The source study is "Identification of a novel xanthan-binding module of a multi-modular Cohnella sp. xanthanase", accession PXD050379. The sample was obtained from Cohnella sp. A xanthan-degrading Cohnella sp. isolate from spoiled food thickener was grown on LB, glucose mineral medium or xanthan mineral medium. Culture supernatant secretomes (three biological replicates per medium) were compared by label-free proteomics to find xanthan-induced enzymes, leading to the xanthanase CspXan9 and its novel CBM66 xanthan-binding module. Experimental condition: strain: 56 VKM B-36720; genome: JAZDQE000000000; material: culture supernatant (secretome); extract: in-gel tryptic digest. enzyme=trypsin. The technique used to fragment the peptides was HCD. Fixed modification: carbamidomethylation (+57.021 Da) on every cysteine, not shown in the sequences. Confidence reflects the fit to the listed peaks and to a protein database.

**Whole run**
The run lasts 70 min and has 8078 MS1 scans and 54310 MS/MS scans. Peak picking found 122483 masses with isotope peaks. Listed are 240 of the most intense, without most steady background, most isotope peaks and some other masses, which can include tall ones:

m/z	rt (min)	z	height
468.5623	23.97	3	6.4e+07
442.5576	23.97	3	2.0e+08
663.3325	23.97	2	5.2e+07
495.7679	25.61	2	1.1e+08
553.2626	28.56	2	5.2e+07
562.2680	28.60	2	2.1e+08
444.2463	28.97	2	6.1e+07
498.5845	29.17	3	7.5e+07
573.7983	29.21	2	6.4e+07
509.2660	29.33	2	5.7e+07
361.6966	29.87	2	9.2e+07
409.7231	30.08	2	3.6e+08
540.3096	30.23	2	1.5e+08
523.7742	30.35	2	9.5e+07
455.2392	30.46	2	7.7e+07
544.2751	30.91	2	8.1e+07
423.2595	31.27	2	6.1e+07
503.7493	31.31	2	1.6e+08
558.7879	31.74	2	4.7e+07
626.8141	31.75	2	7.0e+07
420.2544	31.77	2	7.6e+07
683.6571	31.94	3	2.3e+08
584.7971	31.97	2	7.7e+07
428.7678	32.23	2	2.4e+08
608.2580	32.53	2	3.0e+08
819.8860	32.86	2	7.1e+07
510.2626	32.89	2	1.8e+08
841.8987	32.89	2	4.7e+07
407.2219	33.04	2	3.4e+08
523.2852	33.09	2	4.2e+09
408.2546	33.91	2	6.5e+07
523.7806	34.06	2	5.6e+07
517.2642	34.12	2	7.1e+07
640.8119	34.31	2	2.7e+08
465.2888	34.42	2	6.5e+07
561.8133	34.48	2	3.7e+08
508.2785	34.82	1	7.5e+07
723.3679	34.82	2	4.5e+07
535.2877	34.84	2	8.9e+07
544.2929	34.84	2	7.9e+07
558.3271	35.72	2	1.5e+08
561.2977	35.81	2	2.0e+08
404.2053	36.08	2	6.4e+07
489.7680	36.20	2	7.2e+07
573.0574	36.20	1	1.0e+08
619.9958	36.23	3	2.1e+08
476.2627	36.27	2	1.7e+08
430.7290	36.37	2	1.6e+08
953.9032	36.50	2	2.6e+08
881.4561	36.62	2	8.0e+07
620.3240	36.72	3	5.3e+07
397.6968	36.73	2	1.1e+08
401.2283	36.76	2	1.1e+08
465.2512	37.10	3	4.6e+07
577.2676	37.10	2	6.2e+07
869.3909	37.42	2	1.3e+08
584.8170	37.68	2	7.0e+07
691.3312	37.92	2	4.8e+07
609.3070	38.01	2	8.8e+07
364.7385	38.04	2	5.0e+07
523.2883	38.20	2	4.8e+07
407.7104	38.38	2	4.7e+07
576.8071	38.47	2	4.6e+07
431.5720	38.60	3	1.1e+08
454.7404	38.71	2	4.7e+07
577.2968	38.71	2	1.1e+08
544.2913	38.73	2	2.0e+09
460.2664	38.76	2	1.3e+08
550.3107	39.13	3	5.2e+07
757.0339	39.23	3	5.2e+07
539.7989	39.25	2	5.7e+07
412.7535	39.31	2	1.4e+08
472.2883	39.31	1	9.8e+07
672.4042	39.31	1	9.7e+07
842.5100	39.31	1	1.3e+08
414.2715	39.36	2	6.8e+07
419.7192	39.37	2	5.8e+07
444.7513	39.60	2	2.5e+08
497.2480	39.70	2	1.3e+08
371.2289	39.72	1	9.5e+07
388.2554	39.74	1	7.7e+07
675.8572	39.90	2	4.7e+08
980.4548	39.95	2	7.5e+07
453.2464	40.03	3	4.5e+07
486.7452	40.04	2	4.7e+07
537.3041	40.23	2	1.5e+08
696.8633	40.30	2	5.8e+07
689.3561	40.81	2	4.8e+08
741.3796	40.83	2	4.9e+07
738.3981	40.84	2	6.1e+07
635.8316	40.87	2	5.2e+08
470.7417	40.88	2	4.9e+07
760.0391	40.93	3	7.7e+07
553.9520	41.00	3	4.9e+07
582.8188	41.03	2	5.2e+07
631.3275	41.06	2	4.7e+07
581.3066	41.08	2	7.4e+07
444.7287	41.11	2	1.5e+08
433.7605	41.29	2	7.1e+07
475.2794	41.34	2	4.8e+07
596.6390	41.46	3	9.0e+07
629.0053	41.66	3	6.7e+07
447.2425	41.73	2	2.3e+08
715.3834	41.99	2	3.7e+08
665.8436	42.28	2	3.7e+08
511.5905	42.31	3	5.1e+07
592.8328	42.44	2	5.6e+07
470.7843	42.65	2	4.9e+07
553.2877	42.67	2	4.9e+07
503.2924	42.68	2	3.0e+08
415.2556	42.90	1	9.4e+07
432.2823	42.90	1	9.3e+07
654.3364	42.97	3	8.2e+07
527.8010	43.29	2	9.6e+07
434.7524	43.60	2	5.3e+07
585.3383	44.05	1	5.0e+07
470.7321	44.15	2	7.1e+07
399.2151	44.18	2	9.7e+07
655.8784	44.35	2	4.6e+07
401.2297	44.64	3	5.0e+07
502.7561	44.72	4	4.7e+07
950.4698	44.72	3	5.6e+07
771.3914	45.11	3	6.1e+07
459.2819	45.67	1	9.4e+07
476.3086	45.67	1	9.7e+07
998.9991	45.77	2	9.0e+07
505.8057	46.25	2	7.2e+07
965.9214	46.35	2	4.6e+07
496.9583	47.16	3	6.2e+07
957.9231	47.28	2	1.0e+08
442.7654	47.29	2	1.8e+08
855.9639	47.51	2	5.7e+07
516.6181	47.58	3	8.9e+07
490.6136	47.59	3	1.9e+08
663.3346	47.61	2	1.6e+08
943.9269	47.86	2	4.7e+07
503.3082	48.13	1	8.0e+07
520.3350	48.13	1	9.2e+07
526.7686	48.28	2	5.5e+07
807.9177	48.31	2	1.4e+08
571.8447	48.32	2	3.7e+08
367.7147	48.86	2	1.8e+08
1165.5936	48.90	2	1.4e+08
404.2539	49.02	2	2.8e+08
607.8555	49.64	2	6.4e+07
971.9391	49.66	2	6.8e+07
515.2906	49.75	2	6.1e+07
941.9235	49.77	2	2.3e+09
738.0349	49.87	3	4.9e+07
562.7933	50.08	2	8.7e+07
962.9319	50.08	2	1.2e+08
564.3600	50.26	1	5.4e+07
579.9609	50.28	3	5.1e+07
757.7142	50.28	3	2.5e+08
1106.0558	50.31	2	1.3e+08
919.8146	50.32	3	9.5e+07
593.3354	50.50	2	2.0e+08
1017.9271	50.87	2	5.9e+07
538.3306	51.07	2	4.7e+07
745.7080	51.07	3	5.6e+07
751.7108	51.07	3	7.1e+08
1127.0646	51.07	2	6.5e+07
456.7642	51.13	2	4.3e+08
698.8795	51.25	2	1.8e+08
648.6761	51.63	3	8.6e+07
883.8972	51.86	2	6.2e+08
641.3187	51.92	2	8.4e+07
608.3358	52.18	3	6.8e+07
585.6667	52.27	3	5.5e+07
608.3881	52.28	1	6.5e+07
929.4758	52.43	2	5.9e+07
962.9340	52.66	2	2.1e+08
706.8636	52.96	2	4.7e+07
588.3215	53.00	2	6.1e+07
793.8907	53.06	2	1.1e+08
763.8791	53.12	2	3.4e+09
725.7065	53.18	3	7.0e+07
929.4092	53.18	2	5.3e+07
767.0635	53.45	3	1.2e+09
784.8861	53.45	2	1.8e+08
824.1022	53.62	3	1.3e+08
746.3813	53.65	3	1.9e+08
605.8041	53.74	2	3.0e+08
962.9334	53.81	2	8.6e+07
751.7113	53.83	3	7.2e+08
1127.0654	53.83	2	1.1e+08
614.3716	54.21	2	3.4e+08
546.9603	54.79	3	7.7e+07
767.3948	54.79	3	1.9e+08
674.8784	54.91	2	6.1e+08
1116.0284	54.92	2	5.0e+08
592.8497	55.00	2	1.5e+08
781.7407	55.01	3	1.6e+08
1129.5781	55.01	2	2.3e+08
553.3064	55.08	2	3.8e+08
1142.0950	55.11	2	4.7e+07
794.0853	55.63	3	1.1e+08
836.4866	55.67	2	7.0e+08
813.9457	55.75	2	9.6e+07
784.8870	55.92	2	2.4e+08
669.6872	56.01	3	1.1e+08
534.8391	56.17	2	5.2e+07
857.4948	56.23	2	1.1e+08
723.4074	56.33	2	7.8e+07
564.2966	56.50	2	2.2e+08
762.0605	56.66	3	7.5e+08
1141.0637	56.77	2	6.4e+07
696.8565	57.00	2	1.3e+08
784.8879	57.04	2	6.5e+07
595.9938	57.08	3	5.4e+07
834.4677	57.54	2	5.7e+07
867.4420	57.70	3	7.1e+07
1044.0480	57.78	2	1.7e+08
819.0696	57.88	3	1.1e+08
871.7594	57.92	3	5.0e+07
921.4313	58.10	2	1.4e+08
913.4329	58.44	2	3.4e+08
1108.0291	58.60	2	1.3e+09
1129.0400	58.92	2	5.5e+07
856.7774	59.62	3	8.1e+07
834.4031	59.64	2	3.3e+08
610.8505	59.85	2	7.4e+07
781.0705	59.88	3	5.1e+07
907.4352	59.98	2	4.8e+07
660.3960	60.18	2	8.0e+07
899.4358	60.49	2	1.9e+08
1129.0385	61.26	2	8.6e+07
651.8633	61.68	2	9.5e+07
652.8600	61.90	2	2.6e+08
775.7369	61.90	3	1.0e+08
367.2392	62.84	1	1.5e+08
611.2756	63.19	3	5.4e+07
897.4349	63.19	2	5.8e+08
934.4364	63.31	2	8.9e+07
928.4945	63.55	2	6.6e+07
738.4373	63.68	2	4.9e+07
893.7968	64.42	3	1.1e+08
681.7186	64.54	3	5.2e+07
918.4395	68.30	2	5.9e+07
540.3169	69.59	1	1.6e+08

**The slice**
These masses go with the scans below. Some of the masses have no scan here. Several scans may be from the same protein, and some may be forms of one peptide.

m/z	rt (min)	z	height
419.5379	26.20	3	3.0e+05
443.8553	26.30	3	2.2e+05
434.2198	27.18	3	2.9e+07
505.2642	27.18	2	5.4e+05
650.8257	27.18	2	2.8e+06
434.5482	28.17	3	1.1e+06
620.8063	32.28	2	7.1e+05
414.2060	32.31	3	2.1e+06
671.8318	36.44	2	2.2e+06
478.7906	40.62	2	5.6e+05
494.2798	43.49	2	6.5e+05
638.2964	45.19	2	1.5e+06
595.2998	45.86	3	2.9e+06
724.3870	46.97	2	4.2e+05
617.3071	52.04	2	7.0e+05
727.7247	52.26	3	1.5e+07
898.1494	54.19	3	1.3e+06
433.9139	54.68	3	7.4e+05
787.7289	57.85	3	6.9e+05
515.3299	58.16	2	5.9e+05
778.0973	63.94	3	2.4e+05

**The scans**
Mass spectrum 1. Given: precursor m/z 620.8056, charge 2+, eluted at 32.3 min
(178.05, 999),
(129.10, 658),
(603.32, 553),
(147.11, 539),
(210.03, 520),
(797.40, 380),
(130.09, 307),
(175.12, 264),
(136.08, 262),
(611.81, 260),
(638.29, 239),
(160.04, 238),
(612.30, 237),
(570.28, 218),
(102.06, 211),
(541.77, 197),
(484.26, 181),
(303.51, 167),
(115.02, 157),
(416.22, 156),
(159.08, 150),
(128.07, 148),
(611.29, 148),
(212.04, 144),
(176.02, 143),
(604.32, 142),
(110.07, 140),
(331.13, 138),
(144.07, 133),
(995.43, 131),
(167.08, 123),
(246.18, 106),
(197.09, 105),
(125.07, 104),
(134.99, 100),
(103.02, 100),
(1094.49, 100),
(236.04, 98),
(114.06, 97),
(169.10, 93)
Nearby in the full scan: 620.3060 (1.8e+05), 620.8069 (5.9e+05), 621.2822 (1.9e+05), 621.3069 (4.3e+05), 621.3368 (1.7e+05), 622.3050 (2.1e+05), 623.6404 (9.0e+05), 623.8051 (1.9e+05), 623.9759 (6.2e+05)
Best candidate: TGDGLGHPEMVK
Probability: 0.99
Source protein: Putative NAD(P)H nitroreductase (KB449_34785, A0ABT6TTH9, Cohnella hashimotonis)
Peak identities: 102.06 imm. E, 110.07 imm. H, 129.10 y1-H2O, 130.09 y1-NH3, 147.11 y1, 159.08 b2, 246.18 y2, 331.13 b4, 484.26 y9 2+, 541.77 y10 2+, 570.28 y11 2+, 603.32 y5, 612.30 precursor-NH3 2+, 638.29 b7, 797.40 y7, 995.43 b10, 1094.49 b11

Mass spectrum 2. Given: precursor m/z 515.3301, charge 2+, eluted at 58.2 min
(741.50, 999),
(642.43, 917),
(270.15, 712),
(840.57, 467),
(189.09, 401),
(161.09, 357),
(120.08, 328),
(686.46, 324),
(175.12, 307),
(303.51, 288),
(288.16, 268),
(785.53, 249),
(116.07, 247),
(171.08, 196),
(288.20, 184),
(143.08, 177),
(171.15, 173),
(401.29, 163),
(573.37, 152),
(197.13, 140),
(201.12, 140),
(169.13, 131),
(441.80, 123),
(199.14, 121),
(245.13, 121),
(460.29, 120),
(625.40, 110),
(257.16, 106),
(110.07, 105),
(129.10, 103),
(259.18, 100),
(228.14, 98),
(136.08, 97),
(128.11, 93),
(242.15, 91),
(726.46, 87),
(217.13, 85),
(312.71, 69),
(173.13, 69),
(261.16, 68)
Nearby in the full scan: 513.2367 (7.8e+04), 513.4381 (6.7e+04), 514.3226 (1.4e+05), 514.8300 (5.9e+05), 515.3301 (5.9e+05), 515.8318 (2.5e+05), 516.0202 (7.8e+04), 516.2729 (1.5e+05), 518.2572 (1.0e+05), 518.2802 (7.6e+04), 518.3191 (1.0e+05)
Best candidate: STVVQLLLR as its M+1 isotope
Probability: 0.99
Source protein: ABC transporter ATP-binding protein (KB449_11320, A0ABT6TFD6, Cohnella hashimotonis)
Peak identities: 161.09 a2, 171.08 b2-H2O, 171.15 int. VV-CO, 173.13 int. TV-CO, 175.12 y1, 189.09 b2, 199.14 int. VV, 201.12 int. TV, 228.14 int. VQ, 242.15 int. QL, 270.15 b3-H2O, 288.16 b3, 288.20 y2, 401.29 y3, 625.40 y5-NH3, 642.43 y5, 741.50 y6, 840.57 y7

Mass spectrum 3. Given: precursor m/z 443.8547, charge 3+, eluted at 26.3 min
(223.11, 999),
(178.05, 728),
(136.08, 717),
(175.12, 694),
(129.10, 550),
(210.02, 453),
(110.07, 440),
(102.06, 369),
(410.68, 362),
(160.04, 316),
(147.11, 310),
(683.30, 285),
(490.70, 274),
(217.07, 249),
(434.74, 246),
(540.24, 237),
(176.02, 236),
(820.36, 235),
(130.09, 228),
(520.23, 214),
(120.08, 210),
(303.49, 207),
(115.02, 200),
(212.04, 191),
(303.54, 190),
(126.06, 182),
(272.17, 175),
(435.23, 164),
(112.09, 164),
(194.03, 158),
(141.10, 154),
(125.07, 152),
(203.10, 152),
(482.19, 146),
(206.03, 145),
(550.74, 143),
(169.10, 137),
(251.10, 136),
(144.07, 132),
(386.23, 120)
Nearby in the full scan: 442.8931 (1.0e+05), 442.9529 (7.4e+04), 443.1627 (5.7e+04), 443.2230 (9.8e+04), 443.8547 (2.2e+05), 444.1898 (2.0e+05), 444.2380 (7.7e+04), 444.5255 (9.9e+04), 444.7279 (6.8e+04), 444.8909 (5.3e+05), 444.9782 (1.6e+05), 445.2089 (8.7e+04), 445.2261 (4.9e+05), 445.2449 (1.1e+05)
Best candidate: SYVCHYCNAR
Probability: 0.95
Source protein: Chlorinating enzyme (DFP98_1596, A0A3D9HR15, Cohnella phaseoli)
Peak identities: 110.07 imm. H, 112.09 imm. R-NH3, 136.08 imm. Y, 175.12 y1, 223.11 a2, 251.10 b2, 410.68 y6 2+, 482.19 y7-NH3 2+, 490.70 y7 2+, 520.23 y4, 540.24 y8 2+, 683.30 y5, 820.36 y6

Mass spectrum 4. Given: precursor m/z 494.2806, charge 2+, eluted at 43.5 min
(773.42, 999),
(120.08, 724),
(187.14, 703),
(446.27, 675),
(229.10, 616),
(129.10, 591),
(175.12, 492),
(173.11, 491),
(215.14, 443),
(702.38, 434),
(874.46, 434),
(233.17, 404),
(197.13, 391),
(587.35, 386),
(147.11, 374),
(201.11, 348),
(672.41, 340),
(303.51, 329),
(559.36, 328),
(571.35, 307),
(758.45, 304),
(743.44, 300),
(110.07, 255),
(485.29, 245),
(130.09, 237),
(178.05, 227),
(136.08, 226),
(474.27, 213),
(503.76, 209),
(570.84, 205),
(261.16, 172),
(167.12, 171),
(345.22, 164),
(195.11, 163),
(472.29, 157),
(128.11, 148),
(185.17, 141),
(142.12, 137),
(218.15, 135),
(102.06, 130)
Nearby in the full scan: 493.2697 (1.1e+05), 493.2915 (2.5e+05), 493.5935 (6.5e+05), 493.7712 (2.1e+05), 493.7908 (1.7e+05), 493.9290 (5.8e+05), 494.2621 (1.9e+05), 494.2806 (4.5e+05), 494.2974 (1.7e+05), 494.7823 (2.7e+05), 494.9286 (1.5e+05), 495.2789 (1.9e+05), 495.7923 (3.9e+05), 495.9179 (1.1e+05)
Best candidate: LTADIEGIR
Probability: 0.99
Source protein: ABC transporter ATP-binding protein (KB449_11320, A0ABT6TFD6, Cohnella hashimotonis)
Peak identities: 102.06 imm. E, 175.12 y1, 187.14 a2, 197.13 b2-H2O, 215.14 b2, 345.22 y3, 474.27 y4, 587.35 y5, 702.38 y6, 773.42 y7, 874.46 y8

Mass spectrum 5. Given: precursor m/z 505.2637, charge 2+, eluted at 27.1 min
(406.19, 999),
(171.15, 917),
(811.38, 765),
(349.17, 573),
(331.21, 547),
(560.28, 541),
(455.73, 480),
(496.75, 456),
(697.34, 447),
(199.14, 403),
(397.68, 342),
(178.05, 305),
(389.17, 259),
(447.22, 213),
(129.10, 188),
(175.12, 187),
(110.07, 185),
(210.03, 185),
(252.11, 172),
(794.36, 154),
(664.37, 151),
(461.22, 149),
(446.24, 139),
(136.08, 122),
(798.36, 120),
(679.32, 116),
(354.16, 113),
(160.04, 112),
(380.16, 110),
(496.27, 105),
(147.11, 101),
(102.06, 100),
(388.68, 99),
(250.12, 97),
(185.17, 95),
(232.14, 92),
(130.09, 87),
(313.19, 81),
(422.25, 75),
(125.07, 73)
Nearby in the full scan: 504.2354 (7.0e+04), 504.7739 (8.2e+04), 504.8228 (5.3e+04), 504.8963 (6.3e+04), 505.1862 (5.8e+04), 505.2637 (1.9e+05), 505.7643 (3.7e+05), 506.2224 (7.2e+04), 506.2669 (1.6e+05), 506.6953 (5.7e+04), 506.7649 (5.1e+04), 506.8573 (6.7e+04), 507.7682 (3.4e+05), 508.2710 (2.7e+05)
Best candidate: VVNHNDVGR
Probability: 0.99
Source protein: Peroxiredoxin (KB449_19470, A0ABT6TJY9, Cohnella hashimotonis)
Peak identities: 110.07 imm. H, 171.15 a2, 175.12 y1, 199.14 b2, 232.14 y2, 252.11 int. NH, 313.19 b3, 331.21 y3, 349.17 y6 2+, 397.68 y7-NH3 2+, 406.19 y7 2+, 446.24 y4, 447.22 y8-NH3 2+, 455.73 y8 2+, 496.75 precursor-NH3 2+, 560.28 y5, 679.32 b6, 697.34 y6, 794.36 y7-NH3, 811.38 y7

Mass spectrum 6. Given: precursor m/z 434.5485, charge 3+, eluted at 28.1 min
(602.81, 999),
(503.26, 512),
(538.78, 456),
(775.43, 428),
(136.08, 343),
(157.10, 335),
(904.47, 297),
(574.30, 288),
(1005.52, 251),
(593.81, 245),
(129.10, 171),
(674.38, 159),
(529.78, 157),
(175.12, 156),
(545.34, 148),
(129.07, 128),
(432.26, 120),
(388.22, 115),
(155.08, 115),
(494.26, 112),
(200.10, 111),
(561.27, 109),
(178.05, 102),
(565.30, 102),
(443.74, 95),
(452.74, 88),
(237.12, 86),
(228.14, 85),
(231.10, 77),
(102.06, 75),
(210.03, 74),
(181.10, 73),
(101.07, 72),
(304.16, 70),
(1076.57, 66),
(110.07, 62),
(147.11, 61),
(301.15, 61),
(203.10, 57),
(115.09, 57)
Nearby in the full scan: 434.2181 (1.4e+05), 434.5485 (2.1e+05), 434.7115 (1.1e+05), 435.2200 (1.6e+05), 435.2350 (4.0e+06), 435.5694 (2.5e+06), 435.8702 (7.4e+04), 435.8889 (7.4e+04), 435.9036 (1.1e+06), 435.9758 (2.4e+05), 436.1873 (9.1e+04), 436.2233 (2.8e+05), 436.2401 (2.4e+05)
Best candidate: none found

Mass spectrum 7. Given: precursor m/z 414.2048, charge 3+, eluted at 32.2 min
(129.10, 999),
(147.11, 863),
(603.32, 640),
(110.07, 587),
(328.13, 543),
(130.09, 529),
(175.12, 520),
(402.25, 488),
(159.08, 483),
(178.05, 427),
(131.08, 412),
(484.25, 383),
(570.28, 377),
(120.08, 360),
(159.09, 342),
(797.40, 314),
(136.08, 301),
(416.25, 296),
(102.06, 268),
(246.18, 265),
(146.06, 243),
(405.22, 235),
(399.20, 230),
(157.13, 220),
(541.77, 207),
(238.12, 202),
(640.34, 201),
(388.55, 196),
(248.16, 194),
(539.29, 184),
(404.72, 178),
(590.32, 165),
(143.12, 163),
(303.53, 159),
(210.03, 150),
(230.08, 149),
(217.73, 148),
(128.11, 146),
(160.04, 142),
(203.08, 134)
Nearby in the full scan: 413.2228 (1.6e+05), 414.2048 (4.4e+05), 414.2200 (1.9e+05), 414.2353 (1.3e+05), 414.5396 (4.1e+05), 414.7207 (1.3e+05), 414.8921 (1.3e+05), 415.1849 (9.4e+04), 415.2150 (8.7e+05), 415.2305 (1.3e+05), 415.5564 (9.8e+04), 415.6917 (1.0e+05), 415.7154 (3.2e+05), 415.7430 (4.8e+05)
Same neutral mass as scan 1, at another charge and at about the same time. Recurring here: scan 1's b2, y1, y2, y5, y7, y9 2+, y10 2+ and y11 2+.
Best candidate: TGDGLGHPEMVK
Probability: 0.99
Source protein: Putative NAD(P)H nitroreductase (KB449_34785, A0ABT6TTH9, Cohnella hashimotonis)
Peak identities: 102.06 imm. E, 110.07 imm. H, 129.10 y1-H2O, 130.09 y1-NH3, 131.08 a2, 147.11 y1, 159.08 b2, 230.08 int. GDG, 246.18 y2, 399.20 y7 2+, 484.25 y9 2+, 541.77 y10 2+, 570.28 y11 2+, 603.32 y5, 797.40 y7

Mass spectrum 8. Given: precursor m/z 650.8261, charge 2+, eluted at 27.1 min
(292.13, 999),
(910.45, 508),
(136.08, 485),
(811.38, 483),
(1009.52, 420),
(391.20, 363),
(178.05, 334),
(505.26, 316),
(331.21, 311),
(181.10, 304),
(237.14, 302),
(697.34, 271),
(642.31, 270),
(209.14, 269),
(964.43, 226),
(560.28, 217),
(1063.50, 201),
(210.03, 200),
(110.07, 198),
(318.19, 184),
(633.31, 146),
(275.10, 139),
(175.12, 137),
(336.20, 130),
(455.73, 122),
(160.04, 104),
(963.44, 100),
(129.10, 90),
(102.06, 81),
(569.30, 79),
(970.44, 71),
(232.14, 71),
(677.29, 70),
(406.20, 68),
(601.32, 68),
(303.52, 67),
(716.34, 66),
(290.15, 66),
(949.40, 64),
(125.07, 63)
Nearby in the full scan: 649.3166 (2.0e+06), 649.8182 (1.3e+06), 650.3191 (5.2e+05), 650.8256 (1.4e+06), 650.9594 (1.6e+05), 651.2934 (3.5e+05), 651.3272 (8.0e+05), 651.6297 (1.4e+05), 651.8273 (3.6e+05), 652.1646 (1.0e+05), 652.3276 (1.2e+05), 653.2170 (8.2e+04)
Against scan 5, this peptide measures about 291.12 Da heavier. The two peak together, so the shorter may have broken off the longer in the ion source. Shared peaks include that scan's y1, y2, y3, y5, y6, y7, y7 2+ and y8 2+. Shifted by that mass: that scan's b6 to 970.44 (b8 here).
Best candidate: YQVVNHNDVGR
Probability: 0.99
Source protein: Peroxiredoxin (KB449_19470, A0ABT6TJY9, Cohnella hashimotonis)
Peak identities: 110.07 imm. H, 136.08 imm. Y, 175.12 y1, 232.14 y2, 275.10 b2-NH3, 292.13 b2, 331.21 y3, 391.20 b3, 406.20 y7 2+, 455.73 y8 2+, 505.26 y9 2+, 560.28 y5, 569.30 y10 2+, 642.31 precursor-NH3 2+, 697.34 y6, 811.38 y7, 910.45 y8, 970.44 b8, 1009.52 y9

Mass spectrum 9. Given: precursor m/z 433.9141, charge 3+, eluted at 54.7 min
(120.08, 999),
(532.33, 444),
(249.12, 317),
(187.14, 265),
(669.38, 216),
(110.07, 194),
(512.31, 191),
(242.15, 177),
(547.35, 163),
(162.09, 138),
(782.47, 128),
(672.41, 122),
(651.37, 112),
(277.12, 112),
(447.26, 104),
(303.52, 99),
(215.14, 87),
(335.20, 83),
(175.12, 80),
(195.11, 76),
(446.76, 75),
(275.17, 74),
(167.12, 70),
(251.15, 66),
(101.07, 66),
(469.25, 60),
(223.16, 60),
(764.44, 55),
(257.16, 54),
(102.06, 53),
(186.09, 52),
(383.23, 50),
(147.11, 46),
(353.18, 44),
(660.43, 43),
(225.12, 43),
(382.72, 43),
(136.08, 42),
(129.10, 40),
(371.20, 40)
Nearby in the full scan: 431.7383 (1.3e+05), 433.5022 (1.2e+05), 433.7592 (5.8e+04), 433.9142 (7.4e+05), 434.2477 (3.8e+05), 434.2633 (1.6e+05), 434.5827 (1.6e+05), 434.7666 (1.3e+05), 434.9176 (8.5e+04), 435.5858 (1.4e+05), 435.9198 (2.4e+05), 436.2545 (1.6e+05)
Best candidate: FELQIHPIFR
Probability: 0.99
Source protein: ABC transporter ATP-binding protein (KB449_11320, A0ABT6TFD6, Cohnella hashimotonis)
Peak identities: 101.07 imm. Q, 102.06 imm. E, 110.07 imm. H, 120.08 imm. F, 175.12 y1, 223.16 int. IH-CO, 242.15 int. LQ, 249.12 a2, 251.15 int. IH, 277.12 b2, 335.20 y5 2+, 353.18 int. ELQ-H2O, 371.20 int. ELQ, 383.23 y6-NH3 2+, 447.26 y7-NH3 2+, 512.31 y8 2+, 532.33 y4, 669.38 y5, 782.47 y6

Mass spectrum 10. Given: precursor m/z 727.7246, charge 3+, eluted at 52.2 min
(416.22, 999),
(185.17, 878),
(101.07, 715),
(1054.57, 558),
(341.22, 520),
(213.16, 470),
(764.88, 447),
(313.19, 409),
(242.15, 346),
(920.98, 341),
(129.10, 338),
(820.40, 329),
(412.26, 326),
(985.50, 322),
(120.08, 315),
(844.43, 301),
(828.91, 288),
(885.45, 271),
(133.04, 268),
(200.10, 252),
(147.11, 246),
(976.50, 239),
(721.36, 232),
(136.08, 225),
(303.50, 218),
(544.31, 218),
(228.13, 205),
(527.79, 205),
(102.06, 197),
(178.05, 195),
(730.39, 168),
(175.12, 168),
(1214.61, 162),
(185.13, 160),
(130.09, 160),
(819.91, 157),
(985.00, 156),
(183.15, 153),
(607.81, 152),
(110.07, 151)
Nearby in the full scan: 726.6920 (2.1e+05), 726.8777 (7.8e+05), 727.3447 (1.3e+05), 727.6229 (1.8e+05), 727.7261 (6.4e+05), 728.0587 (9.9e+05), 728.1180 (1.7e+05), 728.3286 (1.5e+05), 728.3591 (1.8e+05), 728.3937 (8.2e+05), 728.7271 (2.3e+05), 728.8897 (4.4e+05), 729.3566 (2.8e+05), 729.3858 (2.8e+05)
Best candidate: VLQALQSGGLCPINWKPGDK
Probability: 0.99
Source protein: Peroxiredoxin (KB449_19470, A0ABT6TJY9, Cohnella hashimotonis)
Peak identities: 101.07 imm. Q, 129.10 y1-H2O, 130.09 y1-NH3, 133.04 imm. C(cam), 147.11 y1, 185.13 int. AL, 185.17 a2, 200.10 int. QA, 213.16 b2, 228.13 int. IN, 242.15 int. LQ, 313.19 int. LQA, 341.22 b3, 412.26 b4, 416.22 y4, 527.79 y9 2+, 544.31 y5, 607.81 y10 2+, 721.36 y13 2+, 730.39 y6, 764.88 y14 2+, 819.91 y15-H2O 2+, 820.40 y15-NH3 2+, 828.91 y15 2+, 844.43 y7, 885.45 y16 2+, 920.98 y17 2+, 976.50 y18-NH3 2+, 985.00 y18 2+, 985.50 y18 2+ M+1, 1054.57 y9, 1214.61 y10

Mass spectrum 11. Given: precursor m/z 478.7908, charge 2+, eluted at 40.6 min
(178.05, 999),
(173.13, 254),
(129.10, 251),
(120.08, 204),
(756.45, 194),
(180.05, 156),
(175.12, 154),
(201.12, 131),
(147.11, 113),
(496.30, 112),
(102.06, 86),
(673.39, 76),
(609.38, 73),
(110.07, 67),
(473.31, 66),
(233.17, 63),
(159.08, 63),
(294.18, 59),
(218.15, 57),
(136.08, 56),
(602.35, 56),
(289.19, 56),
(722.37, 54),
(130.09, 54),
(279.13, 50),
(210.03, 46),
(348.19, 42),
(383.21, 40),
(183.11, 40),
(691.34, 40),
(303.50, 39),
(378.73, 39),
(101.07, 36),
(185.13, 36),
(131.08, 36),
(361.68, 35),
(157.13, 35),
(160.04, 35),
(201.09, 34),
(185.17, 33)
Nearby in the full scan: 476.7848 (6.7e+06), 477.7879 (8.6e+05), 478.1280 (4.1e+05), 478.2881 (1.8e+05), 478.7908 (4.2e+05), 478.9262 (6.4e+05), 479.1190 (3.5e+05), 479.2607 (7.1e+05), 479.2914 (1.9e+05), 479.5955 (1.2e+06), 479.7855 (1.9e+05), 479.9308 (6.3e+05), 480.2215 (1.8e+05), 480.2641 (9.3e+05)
Best candidate: TVFIIAHR
Probability: 0.99
Source protein: ABC transporter ATP-binding protein (KB449_11320, A0ABT6TFD6, Cohnella hashimotonis)
Peak identities: 110.07 imm. H, 120.08 imm. F, 173.13 a2, 175.12 y1, 183.11 b2-H2O, 201.12 b2, 348.19 b3, 378.73 y6 2+, 383.21 y3, 473.31 int. VFII, 496.30 y4, 609.38 y5, 756.45 y6

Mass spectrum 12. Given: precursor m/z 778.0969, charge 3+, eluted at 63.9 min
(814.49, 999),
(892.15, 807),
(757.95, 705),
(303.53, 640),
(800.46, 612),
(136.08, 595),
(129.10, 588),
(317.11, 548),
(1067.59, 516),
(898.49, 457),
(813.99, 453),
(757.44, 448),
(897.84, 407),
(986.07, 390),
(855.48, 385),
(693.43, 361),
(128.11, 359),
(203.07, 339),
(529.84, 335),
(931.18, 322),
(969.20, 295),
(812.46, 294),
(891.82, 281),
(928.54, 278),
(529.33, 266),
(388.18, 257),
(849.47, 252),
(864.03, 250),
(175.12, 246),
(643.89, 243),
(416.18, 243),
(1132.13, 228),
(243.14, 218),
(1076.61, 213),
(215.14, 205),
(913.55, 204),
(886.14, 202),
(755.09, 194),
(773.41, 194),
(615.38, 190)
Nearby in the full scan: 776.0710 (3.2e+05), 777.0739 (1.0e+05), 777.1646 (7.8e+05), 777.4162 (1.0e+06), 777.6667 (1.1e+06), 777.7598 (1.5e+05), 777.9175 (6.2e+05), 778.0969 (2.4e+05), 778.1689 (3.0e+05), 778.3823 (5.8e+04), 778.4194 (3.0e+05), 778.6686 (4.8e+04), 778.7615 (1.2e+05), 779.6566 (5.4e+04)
Best candidate: no peptide assigned

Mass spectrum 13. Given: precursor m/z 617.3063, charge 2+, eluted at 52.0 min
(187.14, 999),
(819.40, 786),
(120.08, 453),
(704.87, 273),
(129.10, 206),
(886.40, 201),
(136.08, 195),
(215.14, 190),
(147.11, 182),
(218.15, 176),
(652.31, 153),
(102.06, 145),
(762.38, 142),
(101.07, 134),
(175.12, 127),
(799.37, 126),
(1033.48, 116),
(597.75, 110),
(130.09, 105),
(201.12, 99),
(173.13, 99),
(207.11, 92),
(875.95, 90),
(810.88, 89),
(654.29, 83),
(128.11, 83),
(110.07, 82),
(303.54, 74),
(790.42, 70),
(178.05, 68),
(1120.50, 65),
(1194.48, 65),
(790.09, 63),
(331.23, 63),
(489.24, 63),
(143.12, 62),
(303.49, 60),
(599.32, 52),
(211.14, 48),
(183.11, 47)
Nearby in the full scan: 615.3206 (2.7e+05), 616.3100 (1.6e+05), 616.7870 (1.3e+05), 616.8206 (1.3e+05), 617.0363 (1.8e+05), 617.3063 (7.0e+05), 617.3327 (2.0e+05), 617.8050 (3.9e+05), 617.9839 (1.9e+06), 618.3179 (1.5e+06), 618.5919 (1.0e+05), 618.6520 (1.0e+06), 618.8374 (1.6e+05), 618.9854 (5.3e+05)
Best candidate: LSFSFYDQAR
Probability: 0.90
Source protein: ABC transporter ATP-binding protein (KB449_11320, A0ABT6TFD6, Cohnella hashimotonis)
Peak identities: 101.07 imm. Q, 120.08 imm. F, 136.08 imm. Y, 173.13 a2, 175.12 y1, 183.11 b2-H2O, 201.12 b2, 489.24 y4, 652.31 y5, 799.37 y6, 886.40 y7, 1033.48 y8, 1120.50 y9

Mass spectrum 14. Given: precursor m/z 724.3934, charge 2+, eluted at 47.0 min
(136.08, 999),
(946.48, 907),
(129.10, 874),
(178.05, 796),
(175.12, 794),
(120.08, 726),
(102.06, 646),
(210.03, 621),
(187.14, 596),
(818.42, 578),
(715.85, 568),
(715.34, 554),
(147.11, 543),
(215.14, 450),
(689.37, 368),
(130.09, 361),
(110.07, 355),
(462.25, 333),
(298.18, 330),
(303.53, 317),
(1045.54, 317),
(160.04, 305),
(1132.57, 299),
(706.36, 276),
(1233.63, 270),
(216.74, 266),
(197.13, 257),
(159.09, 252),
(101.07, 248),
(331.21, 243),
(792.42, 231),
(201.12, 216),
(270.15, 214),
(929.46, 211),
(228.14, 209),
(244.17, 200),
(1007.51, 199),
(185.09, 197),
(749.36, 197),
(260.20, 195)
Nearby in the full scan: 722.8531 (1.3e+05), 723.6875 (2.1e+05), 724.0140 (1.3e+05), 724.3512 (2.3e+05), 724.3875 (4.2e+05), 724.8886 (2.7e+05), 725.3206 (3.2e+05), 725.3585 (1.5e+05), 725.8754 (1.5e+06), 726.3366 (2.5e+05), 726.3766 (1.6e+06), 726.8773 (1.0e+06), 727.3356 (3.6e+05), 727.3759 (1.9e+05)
Best candidate: LTTSVQENIMGVR
Probability: 0.90
Source protein: ABC transporter ATP-binding protein (KB449_11320, A0ABT6TFD6, Cohnella hashimotonis)
Peak identities: 101.07 imm. Q, 102.06 imm. E, 175.12 y1, 187.14 a2, 197.13 b2-H2O, 215.14 b2, 298.18 b3-H2O, 331.21 y3, 462.25 y4, 689.37 y6, 818.42 y7, 929.46 y8-NH3, 946.48 y8, 1045.54 y9, 1132.57 y10, 1233.63 y11

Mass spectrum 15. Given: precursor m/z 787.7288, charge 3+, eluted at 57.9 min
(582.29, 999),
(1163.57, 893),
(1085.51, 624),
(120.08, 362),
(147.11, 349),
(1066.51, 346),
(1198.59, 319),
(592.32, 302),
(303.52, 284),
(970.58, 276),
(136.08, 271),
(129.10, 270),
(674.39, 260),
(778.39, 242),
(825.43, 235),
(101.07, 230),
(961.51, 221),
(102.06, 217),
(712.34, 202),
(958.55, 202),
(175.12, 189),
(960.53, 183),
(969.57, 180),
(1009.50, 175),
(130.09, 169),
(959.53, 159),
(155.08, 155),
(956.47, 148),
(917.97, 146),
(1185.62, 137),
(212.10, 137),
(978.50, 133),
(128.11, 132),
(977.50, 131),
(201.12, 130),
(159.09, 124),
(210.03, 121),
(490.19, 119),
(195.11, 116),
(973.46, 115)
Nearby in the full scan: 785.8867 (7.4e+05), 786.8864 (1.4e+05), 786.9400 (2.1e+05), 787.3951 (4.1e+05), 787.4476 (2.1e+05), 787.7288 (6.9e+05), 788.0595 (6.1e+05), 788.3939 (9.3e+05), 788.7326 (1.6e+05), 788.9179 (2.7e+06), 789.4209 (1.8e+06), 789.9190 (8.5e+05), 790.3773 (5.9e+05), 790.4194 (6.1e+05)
Best candidate: LADAHGFIMELPGGYDTIVGER
Probability: 0.90
Source protein: ABC transporter ATP-binding protein (KB449_11320, A0ABT6TFD6, Cohnella hashimotonis)
Peak identities: 102.06 imm. E, 120.08 imm. F, 136.08 imm. Y, 155.08 int. PG, 175.12 y1, 212.10 int. PGG, 490.19 int. PGGYD, 582.29 y11 2+, 674.39 y6, 712.34 b7, 825.43 b8, 956.47 b9, 1009.50 y9, 1066.51 y10, 1085.51 b10, 1163.57 y11, 1198.59 b11

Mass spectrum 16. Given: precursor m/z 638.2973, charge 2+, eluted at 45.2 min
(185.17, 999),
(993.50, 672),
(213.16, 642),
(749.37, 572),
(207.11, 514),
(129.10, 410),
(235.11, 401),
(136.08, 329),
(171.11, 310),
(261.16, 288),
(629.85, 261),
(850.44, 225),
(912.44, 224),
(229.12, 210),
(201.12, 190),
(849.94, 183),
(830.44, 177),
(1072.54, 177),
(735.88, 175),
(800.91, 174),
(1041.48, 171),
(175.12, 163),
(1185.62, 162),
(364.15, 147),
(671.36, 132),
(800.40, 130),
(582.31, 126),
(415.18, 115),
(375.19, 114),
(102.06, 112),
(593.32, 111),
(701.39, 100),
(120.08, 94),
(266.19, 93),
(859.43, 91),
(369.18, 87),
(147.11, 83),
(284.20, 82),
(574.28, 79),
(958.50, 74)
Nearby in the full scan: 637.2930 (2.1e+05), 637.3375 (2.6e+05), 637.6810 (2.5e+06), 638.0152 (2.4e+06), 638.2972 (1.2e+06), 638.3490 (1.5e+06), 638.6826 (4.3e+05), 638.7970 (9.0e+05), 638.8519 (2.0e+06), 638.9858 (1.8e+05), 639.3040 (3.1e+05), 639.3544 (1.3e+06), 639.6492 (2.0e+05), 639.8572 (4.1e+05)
Best candidate: AYEYPYWQR
Probability: 0.99
Source protein: Aldo/keto reductase (KB449_27445, A0ABT6TPG9, Cohnella hashimotonis)
Peak identities: 102.06 imm. E, 136.08 imm. Y, 175.12 y1, 207.11 a2, 235.11 b2, 364.15 b3, 375.19 y5 2+, 749.37 y5, 912.44 y6, 1041.48 y7

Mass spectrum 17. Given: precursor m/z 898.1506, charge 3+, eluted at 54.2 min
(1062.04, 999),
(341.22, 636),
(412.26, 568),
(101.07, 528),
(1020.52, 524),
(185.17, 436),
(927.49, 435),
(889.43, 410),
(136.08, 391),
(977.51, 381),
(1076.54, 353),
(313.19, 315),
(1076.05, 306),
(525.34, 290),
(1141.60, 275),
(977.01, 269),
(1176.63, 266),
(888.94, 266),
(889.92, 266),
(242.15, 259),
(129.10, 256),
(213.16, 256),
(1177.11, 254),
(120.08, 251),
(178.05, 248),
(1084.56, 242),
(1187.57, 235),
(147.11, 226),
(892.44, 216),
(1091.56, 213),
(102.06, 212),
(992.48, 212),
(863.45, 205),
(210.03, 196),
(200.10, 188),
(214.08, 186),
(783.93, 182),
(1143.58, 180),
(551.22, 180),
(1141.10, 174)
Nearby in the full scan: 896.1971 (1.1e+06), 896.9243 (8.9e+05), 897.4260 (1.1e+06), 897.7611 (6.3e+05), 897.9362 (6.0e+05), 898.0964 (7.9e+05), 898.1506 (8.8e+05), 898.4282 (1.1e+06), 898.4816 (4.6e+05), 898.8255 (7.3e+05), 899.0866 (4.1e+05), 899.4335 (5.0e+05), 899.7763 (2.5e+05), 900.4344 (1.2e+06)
Against scan 10, the neutral mass is about 511.28 Da heavier. The peaks in common include that scan's b2, b3 and b4. Shifted by that mass, divided by the ion's charge: scan 10's y4 to 927.49 (y9 here), y10 2+ to 863.45 (y15 2+ here), y13 2+ to 977.01 (y18 2+ here), y14 2+ to 1020.52 (y19 2+ here), y15 2+ to 1084.56 (y20 2+ here).
Best candidate: VLQALQSGGLCPINWKPGDKNLVAN
Probability: 0.90
Source protein: Peroxiredoxin (KB449_19470, A0ABT6TJY9, Cohnella hashimotonis)
Peak identities: 101.07 imm. Q, 185.17 a2, 213.16 b2, 313.19 int. LQA, 341.22 b3, 412.26 b4, 525.34 b5, 863.45 y15 2+, 927.49 y9, 977.01 y18 2+, 977.51 y18 2+ M+1, 1020.52 y19 2+, 1076.05 y20-NH3 2+, 1084.56 y20 2+, 1141.10 y21 2+, 1141.60 y21 2+ M+1, 1176.63 y22 2+

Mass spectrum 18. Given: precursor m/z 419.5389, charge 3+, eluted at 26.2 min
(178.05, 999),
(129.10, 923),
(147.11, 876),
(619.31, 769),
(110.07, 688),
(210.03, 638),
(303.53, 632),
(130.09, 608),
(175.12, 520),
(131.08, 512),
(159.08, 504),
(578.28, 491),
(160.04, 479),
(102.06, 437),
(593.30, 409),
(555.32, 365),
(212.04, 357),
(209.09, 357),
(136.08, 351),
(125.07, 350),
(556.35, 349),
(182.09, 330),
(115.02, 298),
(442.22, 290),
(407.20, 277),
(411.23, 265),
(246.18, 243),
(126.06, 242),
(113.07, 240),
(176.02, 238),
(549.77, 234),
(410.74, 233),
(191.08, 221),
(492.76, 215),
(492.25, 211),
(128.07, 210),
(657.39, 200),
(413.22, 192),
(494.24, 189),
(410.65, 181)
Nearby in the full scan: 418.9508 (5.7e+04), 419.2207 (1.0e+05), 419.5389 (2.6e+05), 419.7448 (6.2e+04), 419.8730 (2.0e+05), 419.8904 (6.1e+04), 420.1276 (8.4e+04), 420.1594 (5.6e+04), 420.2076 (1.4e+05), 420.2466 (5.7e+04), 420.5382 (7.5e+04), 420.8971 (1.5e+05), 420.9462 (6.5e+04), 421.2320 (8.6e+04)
Against scan 1, the neutral mass is about 16.00 Da heavier. The peaks in common include that scan's b2, y1 and y2. Shifted by that mass, divided by the ion's charge: scan 1's y5 to 619.31, y9 2+ to 492.25, y10 2+ to 549.77, y11 2+ to 578.28.
Best candidate: TGDGLGHPEM(+15.99)VK
Probability: 0.99
Source protein: Putative NAD(P)H nitroreductase (KB449_34785, A0ABT6TTH9, Cohnella hashimotonis)
Peak identities: 102.06 imm. E, 110.07 imm. H, 129.10 y1-H2O, 130.09 y1-NH3, 131.08 a2, 147.11 y1, 159.08 b2, 246.18 y2, 407.20 y7 2+, 492.25 y9 2+, 492.76 y9 2+ M+1, 549.77 y10 2+, 555.32 y5-CH4SO, 578.28 y11 2+, 619.31 y5

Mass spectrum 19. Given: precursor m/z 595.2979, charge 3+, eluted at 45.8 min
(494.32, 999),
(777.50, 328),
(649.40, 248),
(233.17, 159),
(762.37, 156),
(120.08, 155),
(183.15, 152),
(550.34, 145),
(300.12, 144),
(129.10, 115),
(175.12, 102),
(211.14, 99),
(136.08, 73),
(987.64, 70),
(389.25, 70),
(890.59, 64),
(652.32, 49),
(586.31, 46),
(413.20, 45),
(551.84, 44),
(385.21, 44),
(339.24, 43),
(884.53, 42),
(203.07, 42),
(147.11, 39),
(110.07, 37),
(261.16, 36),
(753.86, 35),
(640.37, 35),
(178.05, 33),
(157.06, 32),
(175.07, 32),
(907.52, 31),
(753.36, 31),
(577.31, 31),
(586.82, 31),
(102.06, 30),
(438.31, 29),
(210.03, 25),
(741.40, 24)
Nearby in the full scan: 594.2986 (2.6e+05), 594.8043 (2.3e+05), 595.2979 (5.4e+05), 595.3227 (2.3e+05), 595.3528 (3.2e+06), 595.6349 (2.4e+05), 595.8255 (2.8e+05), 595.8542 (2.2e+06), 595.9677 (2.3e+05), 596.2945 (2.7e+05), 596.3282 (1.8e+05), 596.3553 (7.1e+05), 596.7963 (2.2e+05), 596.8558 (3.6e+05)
Best candidate: FIGYSGDHTNALYAVR
Probability: 0.90
Source protein: Aldo/keto reductase (KB449_27445, A0ABT6TPG9, Cohnella hashimotonis)
Peak identities: 110.07 imm. H, 120.08 imm. F, 136.08 imm. Y, 175.12 y1, 233.17 a2, 261.16 b2, 652.32 y12 2+, 753.36 y14-H2O 2+, 753.86 y14-NH3 2+, 762.37 y14 2+

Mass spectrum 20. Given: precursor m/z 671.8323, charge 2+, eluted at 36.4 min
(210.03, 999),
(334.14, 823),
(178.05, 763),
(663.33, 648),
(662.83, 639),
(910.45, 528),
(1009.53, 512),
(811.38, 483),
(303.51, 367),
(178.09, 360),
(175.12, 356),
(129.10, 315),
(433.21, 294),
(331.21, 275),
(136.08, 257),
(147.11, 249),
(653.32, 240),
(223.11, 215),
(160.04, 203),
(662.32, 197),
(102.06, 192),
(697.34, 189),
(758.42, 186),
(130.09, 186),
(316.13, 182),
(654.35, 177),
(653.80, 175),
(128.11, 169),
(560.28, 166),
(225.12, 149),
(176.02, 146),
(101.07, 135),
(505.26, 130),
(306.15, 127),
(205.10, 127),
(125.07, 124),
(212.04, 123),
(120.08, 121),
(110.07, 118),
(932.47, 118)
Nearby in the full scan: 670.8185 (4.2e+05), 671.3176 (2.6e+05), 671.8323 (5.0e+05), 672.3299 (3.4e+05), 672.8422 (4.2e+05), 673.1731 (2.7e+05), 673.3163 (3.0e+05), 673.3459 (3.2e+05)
Against scan 8, this peptide measures about 42.01 Da heavier. Recurring here: scan 8's y1, y3, y5, y6, y7, y8, y9 and y9 2+. Shifted by that mass: scan 8's b2 to 334.14, b3 to 433.21.
Best candidate: (+42.01)-YQVVNHNDVGR
Probability: 0.80
Source protein: Peroxiredoxin (KB449_19470, A0ABT6TJY9, Cohnella hashimotonis), if the peptide is right
Peak identities: 101.07 imm. Q, 110.07 imm. H, 136.08 imm. Y, 175.12 y1, 178.09 a1, 306.15 a2, 316.13 b2-H2O, 331.21 y3, 334.14 b2, 433.21 b3, 505.26 y9 2+, 560.28 y5, 662.83 precursor-H2O 2+, 663.33 precursor-NH3 2+, 697.34 y6, 811.38 y7, 910.45 y8, 1009.53 y9

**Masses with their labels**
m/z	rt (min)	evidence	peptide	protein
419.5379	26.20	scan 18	TGDGLGHPEM(+15.99)VK	Putative NAD(P)H nitroreductase (A0ABT6TTH9)
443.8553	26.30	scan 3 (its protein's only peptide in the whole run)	SYVCHYCNAR	Chlorinating enzyme (A0A3D9HR15) (rests on one peptide)
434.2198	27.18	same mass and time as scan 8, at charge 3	YQVVNHNDVGR	Peroxiredoxin (A0ABT6TJY9)
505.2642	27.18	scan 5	VVNHNDVGR	Peroxiredoxin (A0ABT6TJY9)
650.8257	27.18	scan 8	YQVVNHNDVGR	Peroxiredoxin (A0ABT6TJY9)
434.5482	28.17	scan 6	not assigned	-
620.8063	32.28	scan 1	TGDGLGHPEMVK	Putative NAD(P)H nitroreductase (A0ABT6TTH9)
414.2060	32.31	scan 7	TGDGLGHPEMVK	Putative NAD(P)H nitroreductase (A0ABT6TTH9)
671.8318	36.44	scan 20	(+42.01)-YQVVNHNDVGR (uncertain)	Peroxiredoxin (A0ABT6TJY9), if the peptide is right
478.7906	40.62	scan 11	TVFIIAHR	ABC transporter ATP-binding protein (A0ABT6TFD6)
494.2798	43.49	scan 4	LTADIEGIR	ABC transporter ATP-binding protein (A0ABT6TFD6)
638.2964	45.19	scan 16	AYEYPYWQR	Aldo/keto reductase (A0ABT6TPG9)
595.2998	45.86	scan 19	FIGYSGDHTNALYAVR	Aldo/keto reductase (A0ABT6TPG9)
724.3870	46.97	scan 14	LTTSVQENIMGVR	ABC transporter ATP-binding protein (A0ABT6TFD6)
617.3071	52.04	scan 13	LSFSFYDQAR	ABC transporter ATP-binding protein (A0ABT6TFD6)
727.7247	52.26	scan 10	VLQALQSGGLCPINWKPGDK	Peroxiredoxin (A0ABT6TJY9)
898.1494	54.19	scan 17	VLQALQSGGLCPINWKPGDKNLVAN	Peroxiredoxin (A0ABT6TJY9)
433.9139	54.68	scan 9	FELQIHPIFR	ABC transporter ATP-binding protein (A0ABT6TFD6)
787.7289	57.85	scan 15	LADAHGFIMELPGGYDTIVGER	ABC transporter ATP-binding protein (A0ABT6TFD6)
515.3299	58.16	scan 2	STVVQLLLR as its M+1 isotope	ABC transporter ATP-binding protein (A0ABT6TFD6)
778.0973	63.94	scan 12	not assigned	-

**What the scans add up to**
- Scans 2, 4, 9, 11, 13, 14 and 15: 7 peptides of ABC transporter ATP-binding protein (KB449_11320, A0ABT6TFD6, Cohnella hashimotonis). These scans cover residues 102-111, 119-127, 176-185, 194-206, 379-387, 451-472 and 526-533 of its 594 residues.
- Scans 5, 8, 10 and 17: 4 peptides of Peroxiredoxin (KB449_19470, A0ABT6TJY9, Cohnella hashimotonis). These scans cover residues 140-150 and 158-182 of its 182 residues. Scan 20 may belong here too.
- Scans 16 and 19: 2 peptides of Aldo/keto reductase (KB449_27445, A0ABT6TPG9, Cohnella hashimotonis). These scans cover residues 143-158 and 212-220 of its 299 residues.